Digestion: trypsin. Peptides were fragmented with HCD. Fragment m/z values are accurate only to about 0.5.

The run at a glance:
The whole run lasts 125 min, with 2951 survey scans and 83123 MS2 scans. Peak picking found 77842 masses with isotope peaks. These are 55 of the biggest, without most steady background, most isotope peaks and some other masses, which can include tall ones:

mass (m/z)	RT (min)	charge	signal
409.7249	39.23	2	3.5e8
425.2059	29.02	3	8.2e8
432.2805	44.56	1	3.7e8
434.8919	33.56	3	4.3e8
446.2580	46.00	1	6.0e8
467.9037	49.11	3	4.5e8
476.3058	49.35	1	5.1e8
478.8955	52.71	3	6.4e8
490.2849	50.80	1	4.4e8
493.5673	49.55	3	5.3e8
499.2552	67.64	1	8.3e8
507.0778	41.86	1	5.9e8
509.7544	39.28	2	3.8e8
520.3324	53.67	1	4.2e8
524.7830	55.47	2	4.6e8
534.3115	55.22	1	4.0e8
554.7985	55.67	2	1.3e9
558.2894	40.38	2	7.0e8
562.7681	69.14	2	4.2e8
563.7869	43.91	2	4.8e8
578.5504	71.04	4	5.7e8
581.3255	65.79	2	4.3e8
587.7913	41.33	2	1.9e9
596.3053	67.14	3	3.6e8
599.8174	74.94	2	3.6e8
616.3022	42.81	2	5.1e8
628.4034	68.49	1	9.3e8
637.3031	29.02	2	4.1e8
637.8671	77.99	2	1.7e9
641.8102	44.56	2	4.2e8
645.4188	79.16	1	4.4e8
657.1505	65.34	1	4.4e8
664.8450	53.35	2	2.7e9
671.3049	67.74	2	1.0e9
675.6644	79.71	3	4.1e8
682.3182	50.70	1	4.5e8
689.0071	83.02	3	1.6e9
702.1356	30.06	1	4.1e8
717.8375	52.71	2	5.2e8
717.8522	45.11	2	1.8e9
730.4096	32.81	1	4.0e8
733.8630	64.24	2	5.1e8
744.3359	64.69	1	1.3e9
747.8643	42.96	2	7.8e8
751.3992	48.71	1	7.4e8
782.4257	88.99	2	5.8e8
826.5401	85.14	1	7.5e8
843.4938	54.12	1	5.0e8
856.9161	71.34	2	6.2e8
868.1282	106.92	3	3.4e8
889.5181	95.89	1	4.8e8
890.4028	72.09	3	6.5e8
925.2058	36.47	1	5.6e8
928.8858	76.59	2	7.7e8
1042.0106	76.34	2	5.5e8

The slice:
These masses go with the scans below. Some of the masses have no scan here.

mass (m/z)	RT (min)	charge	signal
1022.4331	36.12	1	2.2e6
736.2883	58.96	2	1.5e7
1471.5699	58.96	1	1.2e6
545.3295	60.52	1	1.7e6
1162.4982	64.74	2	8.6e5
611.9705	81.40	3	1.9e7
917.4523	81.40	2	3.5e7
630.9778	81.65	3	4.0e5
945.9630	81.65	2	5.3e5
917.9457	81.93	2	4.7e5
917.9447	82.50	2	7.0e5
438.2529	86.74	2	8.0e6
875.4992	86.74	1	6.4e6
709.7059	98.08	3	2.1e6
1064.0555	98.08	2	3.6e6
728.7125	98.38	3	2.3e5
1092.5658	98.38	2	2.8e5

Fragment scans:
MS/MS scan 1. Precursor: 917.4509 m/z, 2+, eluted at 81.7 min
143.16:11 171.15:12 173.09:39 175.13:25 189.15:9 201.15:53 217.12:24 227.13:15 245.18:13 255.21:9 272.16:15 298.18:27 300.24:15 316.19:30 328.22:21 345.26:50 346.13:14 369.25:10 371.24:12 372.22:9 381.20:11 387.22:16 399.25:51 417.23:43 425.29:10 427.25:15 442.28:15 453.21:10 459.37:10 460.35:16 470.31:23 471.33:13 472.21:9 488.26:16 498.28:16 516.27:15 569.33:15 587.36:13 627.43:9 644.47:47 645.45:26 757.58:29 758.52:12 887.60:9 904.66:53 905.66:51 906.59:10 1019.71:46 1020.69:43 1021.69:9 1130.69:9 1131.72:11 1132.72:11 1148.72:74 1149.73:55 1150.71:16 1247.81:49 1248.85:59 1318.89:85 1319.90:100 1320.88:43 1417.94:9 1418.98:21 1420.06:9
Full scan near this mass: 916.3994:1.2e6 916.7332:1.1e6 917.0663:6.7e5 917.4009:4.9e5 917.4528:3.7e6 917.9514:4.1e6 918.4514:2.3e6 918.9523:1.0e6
Matched peaks:
175.13: y1
345.26: y3
459.37: y4
644.47: y6
757.58: y7
904.66: y8
453.21: y8 2+
1019.71: y9
1148.72: y10
1247.81: y11
1318.89: y12
1417.94: y13
201.15: b2
316.19: b3
417.23: b4
516.27: b5
442.28: y4-NH3
627.43: y6-NH3
887.60: y8-NH3
1130.69: y10-H2O
1131.72: y10-NH3
298.18: b3-H2O
399.25: b4-H2O
498.28: b5-H2O
173.09: a2
488.26: a5
569.33: b6-H2O or y5-H2O
587.36: b6 or y5
645.45: y6 isotope
758.52: y7 isotope
1149.73: y10 isotope
Best match: AEDTVAVEDFLGQNGLR (almost certain, 99%)

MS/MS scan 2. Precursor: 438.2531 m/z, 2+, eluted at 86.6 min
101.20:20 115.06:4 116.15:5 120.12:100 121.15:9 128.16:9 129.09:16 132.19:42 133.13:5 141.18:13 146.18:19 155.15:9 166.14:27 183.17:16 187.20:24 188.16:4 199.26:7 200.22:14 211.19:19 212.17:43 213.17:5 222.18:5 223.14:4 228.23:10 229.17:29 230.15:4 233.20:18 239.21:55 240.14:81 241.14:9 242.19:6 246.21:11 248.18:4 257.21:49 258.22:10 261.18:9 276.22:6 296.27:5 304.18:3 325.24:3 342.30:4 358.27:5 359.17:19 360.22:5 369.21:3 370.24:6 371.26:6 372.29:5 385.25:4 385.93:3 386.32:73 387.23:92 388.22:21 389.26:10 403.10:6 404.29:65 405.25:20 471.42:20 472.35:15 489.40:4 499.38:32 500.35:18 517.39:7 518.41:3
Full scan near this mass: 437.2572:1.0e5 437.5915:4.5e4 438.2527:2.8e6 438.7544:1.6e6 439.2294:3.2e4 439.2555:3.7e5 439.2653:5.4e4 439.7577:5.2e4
Matched peaks:
132.19: y1
246.21: y2
359.17: y3
472.35: y4
257.21: b2
404.29: b3
517.39: b4
228.23: y2-H2O
342.30: y3-NH3
239.21: b2-H2O
240.14: b2-NH3
386.32: b3-H2O
387.23: b3-NH3
499.38: b4-H2O
101.20: a1
489.40: a4
229.17: a2 or y2-NH3
120.12: F immonium
360.22: y3 isotope
388.22: b3-NH3 isotope
405.25: b3 isotope
518.41: b4 isotope
Best match: QQFLINL (almost certain, 98%)

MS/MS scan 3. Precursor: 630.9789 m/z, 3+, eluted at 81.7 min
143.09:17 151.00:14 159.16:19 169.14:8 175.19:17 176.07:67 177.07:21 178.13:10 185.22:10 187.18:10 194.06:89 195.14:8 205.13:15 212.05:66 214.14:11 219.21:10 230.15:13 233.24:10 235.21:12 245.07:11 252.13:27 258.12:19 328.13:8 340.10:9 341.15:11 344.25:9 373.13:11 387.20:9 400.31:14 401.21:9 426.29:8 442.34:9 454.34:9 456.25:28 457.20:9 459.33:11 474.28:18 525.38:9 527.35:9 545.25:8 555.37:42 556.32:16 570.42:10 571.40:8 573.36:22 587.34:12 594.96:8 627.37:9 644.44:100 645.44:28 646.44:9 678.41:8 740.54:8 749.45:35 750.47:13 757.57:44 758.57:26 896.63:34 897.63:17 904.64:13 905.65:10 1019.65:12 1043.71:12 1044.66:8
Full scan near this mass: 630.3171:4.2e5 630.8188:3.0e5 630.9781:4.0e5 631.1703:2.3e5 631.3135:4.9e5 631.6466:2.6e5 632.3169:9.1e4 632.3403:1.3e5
Compared with scan 1, the neutral mass is about 57.03 Da heavier. Recurring here: scan 1's y1, y4, y6, y7, y8 and y9. Shifted by that mass: scan 1's b2 to 258.12, b3 to 373.13, b4 to 474.28, b5 to 573.36.
Matched peaks:
175.19: y1
459.33: y4
587.34: y5
644.44: y6
757.57: y7
904.64: y8
1019.65: y9
258.12: b2
373.13: b3
474.28: b4
573.36: b5
442.34: y4-NH3
570.42: y5-NH3
456.25: b4-H2O
555.37: b5-H2O
230.15: a2 or y4 2+
627.37: y6-NH3 or b6-NH3
457.20: b4-H2O isotope
556.32: b5-H2O isotope
645.44: y6 isotope
758.57: y7 isotope
Best match: [Carbamidomethyl]-AEDTVAVEDFLGQNGLR (more likely than not, 70%) / another sequence or form (less likely, 30%)

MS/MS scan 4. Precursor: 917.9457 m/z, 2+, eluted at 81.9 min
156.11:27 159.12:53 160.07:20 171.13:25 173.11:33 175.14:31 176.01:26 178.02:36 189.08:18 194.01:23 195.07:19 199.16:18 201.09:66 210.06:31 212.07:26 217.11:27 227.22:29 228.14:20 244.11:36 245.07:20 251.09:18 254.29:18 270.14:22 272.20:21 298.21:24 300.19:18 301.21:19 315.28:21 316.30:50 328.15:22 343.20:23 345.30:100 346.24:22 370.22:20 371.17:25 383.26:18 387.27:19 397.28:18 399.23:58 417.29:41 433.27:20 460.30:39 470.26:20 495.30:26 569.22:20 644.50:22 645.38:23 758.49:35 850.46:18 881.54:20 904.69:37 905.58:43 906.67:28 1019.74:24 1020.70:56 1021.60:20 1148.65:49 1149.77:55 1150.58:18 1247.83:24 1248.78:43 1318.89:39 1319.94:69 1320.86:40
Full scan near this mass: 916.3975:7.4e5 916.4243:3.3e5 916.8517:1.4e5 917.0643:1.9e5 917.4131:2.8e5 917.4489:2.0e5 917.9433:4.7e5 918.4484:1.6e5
Compared with scan 1, this peptide measures about 0.99 Da heavier. The peaks in common include that scan's b2, b3, b4, y1 and y3.
Matched peaks:
175.14: y1
345.30: y3
460.30: y4
645.38: y6
758.49: y7
905.58: y8
1020.70: y9
1149.77: y10
1248.78: y11
1319.94: y12
201.09: b2
316.30: b3
417.29: b4
1247.83: b12
298.21: b3-H2O
399.23: b4-H2O
569.22: b6-H2O
173.11: a2
906.67: y8 isotope
1021.60: y9 isotope
1150.58: y10 isotope
1320.86: y12 isotope
Best match: AEDTVAVEDFLGQN[Deamidated]GLR (highly likely, 95%)

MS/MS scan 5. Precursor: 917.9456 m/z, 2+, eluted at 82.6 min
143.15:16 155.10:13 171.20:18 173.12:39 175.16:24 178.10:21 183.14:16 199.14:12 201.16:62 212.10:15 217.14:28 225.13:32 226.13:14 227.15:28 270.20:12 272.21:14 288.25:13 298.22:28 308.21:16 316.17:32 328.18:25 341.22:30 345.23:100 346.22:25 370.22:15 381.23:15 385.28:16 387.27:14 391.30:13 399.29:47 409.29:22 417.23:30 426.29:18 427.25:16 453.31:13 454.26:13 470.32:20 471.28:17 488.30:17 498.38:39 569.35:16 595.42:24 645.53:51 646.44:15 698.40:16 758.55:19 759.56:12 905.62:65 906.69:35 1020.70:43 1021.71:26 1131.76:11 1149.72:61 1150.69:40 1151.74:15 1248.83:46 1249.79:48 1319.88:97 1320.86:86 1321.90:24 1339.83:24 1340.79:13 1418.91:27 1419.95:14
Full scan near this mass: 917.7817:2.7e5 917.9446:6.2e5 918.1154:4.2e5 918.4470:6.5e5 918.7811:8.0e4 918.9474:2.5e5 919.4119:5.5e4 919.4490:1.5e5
The same precursor as scan 4. The peaks in common include that scan's y3, y6, y7, y8, y9, y10, y11 and y12.
Matched peaks:
175.16: y1
345.23: y3
645.53: y6
758.55: y7
905.62: y8
453.31: y8 2+
1020.70: y9
1149.72: y10
1248.83: y11
1319.88: y12
1418.91: y13
201.16: b2
316.17: b3
417.23: b4
270.20: y2-H2O
1131.76: y10-H2O
183.14: b2-H2O
298.22: b3-H2O
399.29: b4-H2O
498.38: b5-H2O
569.35: b6-H2O
173.12: a2
488.30: a5
288.25: a3 or y2
646.44: y6 isotope
906.69: y8 isotope
1021.71: y9 isotope
1150.69: y10 isotope
1320.86: y12 isotope
1419.95: y13 isotope
Best match: AEDTVAVEDFLGQN[Deamidated]GLR (highly likely, 95%)

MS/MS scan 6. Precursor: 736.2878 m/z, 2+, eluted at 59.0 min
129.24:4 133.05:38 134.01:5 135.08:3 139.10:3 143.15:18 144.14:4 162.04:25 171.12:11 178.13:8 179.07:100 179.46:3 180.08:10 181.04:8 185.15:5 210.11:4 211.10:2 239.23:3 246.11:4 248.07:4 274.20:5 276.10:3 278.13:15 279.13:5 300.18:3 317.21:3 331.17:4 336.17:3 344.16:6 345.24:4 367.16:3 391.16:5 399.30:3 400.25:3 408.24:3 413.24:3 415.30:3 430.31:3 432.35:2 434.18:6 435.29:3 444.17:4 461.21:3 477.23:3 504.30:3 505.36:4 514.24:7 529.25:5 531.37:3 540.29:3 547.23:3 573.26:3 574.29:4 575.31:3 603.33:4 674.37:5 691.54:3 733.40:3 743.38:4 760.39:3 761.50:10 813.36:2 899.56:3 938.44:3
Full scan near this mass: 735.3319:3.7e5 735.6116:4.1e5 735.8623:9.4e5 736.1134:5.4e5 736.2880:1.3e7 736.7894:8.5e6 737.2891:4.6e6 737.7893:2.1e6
Matched peaks:
179.07: y1
278.13: y2
391.16: y3
171.12: b2
399.30: b4
514.24: b5
674.37: b6
761.50: b7
162.04: y1-NH3
743.38: b7-H2O
143.15: a2
Best match: AVLDDC[Carbamidomethyl]SC[Carbamidomethyl]C[Carbamidomethyl]LVC[Carbamidomethyl] (almost certain, 99%)

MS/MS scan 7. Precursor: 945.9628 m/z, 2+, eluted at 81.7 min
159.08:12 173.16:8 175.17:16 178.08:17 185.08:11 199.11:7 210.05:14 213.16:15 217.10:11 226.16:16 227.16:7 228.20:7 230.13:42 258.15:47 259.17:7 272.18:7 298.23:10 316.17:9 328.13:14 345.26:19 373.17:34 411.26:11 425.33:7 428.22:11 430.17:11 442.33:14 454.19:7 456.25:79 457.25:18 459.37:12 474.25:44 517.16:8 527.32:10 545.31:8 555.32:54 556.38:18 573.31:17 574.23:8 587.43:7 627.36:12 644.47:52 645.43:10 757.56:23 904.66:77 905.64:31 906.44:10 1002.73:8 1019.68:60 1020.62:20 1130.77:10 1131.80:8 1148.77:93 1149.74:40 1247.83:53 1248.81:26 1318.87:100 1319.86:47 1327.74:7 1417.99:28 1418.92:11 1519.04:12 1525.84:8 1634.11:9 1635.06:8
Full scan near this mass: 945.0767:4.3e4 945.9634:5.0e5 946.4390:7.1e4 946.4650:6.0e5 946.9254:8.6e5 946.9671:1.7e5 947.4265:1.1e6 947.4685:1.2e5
Relative to scan 1, the neutral mass is about 57.02 Da heavier. Recurring here: that scan's y4, y7, y8, y9, y10, y11, y12 and y13. Moved by the same mass: scan 1's b2 to 258.15, b3 to 373.17, b4 to 474.25, b5 to 573.31.
Matched peaks:
175.17: y1
459.37: y4
587.43: y5
757.56: y7
904.66: y8
1019.68: y9
1148.77: y10
1247.83: y11
1318.87: y12
1417.99: y13
1519.04: y14
1634.11: y15
258.15: b2
373.17: b3
474.25: b4
573.31: b5
442.33: y4-NH3
1002.73: y9-NH3
1130.77: y10-H2O
456.25: b4-H2O
555.32: b5-H2O
230.13: a2
545.31: a5
345.26: a3 or y3
627.36: y6-NH3 or b6-NH3
644.47: y6 or b6
457.25: b4-H2O isotope
556.38: b5-H2O isotope
574.23: b5 isotope
905.64: y8 isotope
1020.62: y9 isotope
1131.80: y10-H2O isotope
1149.74: y10 isotope
1248.81: y11 isotope
1319.86: y12 isotope
1418.92: y13 isotope
1635.06: y15 isotope
Best match: [Carbamidomethyl]-AEDTVAVEDFLGQNGLR (about even, 55%) / AE[Carbamidomethyl]DTVAVEDFLGQNGLR (less likely, 15%) / another sequence or form (less likely, 30%)
These differ only in where the modification sits.

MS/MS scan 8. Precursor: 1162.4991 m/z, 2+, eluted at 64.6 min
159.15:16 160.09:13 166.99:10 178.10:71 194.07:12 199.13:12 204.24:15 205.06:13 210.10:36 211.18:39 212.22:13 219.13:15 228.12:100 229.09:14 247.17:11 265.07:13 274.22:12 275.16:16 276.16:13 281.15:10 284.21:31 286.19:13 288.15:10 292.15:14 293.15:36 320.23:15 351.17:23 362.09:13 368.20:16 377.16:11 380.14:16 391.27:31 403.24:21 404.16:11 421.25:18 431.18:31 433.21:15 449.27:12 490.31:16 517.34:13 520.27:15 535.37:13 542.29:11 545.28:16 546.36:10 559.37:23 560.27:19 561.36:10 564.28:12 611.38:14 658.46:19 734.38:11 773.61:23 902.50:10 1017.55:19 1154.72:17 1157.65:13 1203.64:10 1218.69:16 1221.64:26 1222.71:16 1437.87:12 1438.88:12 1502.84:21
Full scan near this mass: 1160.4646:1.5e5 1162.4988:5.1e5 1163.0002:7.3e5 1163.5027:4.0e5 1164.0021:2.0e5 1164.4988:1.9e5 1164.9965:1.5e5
Matched peaks:
281.15: y2
1218.69: y10
228.12: b2
391.27: b3
520.27: b4
210.10: b2-H2O
211.18: b2-NH3
902.50: b8-H2O
Best match: VQYESSEPADFKVDEDGM[Oxidation]VY (about even, 55%) / another sequence or form (about even, 45%)

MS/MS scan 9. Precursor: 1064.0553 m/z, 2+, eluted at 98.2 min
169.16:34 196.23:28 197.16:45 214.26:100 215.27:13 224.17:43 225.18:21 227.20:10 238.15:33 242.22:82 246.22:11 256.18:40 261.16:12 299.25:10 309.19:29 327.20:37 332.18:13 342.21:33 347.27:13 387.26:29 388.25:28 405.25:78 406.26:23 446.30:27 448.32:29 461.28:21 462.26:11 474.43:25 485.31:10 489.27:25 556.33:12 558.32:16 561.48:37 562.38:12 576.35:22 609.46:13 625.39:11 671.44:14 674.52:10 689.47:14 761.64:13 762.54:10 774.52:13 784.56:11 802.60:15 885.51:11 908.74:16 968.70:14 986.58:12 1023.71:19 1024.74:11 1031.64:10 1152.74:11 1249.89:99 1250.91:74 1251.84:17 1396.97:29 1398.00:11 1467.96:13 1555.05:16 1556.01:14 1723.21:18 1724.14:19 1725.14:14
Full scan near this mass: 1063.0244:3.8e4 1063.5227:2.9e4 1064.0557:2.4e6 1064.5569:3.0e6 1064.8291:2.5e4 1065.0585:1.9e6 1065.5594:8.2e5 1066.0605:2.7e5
Matched peaks:
246.22: y2
347.27: y3
448.32: y4
561.48: y5
674.52: y6
761.64: y7
908.74: y8
1023.71: y9
1152.74: y10
1249.89: y11
625.39: y11 2+
1467.96: y13
242.22: b2
405.25: b3
224.17: b2-H2O
387.26: b3-H2O
485.31: b4-NH3
556.33: b5-NH3
214.26: a2
474.43: a4
406.26: b3 isotope
562.38: y5 isotope
1024.74: y9 isotope
1250.91: y11 isotope
Best match: QLYPASAFPEDFSILTTVK (almost certain, 99%)

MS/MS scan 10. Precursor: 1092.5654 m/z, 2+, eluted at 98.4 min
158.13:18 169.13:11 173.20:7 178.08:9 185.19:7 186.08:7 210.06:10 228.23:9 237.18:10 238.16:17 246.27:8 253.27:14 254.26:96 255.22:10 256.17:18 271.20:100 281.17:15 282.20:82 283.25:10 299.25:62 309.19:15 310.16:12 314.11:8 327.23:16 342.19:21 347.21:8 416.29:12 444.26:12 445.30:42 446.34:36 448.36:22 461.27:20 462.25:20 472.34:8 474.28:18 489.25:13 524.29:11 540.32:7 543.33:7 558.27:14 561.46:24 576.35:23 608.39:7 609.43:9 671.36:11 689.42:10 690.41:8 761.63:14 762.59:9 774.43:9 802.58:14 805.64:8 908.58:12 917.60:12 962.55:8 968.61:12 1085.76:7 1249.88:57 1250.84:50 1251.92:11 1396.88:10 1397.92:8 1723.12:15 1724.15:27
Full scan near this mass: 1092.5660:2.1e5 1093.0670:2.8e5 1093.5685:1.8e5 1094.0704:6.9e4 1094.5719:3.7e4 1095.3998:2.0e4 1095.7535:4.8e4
Against scan 9, this peptide measures about 57.02 Da heavier. Recurring here: that scan's y2, y3, y4, y5, y7, y8 and y11. Shifted by that mass: that scan's b2 to 299.25, b3 to 462.25.
Matched peaks:
246.27: y2
347.21: y3
448.36: y4
561.46: y5
761.63: y7
908.58: y8
1249.88: y11
1396.88: y12
1723.12: y16
186.08: b1
299.25: b2
462.25: b3
228.23: y2-H2O
543.33: y5-H2O
281.17: b2-H2O
282.20: b2-NH3
444.26: b3-H2O
445.30: b3-NH3
917.60: b8-H2O
158.13: a1
271.20: a2
689.42: a6
1250.84: y11 isotope
1397.92: y12 isotope
Best match: [Carbamidomethyl]-QLYPASAFPEDFSILTTVK (highly likely, 85%) / another sequence or form (less likely, 15%)

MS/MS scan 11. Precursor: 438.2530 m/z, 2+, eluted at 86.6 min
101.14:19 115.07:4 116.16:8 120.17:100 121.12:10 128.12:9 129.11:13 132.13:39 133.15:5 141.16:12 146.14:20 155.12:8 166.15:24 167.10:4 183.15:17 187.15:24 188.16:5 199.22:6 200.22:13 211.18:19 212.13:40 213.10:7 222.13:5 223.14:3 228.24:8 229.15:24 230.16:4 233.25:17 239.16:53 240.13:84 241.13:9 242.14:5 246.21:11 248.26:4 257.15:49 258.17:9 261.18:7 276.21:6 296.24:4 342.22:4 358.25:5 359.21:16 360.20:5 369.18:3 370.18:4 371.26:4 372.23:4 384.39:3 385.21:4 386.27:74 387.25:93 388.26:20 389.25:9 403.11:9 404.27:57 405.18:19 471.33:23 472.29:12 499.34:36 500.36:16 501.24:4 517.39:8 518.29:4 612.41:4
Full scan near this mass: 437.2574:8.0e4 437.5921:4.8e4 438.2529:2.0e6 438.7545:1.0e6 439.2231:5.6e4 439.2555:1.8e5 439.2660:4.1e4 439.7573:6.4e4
The same precursor as scan 2 and at about the same time. Recurring here: scan 2's b2, b3, b4, y1, y2 and y3.
Matched peaks:
132.13: y1
246.21: y2
359.21: y3
257.15: b2
404.27: b3
517.39: b4
228.24: y2-H2O
342.22: y3-NH3
239.16: b2-H2O
240.13: b2-NH3
386.27: b3-H2O
387.25: b3-NH3
499.34: b4-H2O
612.41: b5-H2O
101.14: a1
229.15: a2 or y2-NH3
120.17: F immonium
360.20: y3 isotope
388.26: b3-NH3 isotope
405.18: b3 isotope
500.36: b4-H2O isotope
518.29: b4 isotope
Best match: QQFLINL (almost certain, 99%)

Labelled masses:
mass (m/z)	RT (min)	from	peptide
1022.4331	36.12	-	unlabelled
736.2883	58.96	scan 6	AVLDDC[Carbamidomethyl]SC[Carbamidomethyl]C[Carbamidomethyl]LVC[Carbamidomethyl]
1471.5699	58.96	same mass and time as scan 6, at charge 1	AVLDDC[Carbamidomethyl]SC[Carbamidomethyl]C[Carbamidomethyl]LVC[Carbamidomethyl]
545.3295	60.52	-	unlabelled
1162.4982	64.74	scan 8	VQYESSEPADFKVDEDGM[Oxidation]VY (uncertain)
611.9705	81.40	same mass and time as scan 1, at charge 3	AEDTVAVEDFLGQNGLR
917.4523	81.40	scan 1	AEDTVAVEDFLGQNGLR
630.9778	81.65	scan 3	[Carbamidomethyl]-AEDTVAVEDFLGQNGLR (uncertain)
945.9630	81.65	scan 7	[Carbamidomethyl]-AEDTVAVEDFLGQNGLR (uncertain)
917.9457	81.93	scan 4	AEDTVAVEDFLGQN[Deamidated]GLR
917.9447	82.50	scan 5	AEDTVAVEDFLGQN[Deamidated]GLR
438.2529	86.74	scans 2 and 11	QQFLINL
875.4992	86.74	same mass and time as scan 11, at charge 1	QQFLINL
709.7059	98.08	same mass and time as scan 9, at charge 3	QLYPASAFPEDFSILTTVK
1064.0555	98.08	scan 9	QLYPASAFPEDFSILTTVK
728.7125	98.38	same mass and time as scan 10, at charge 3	[Carbamidomethyl]-QLYPASAFPEDFSILTTVK
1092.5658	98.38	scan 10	[Carbamidomethyl]-QLYPASAFPEDFSILTTVK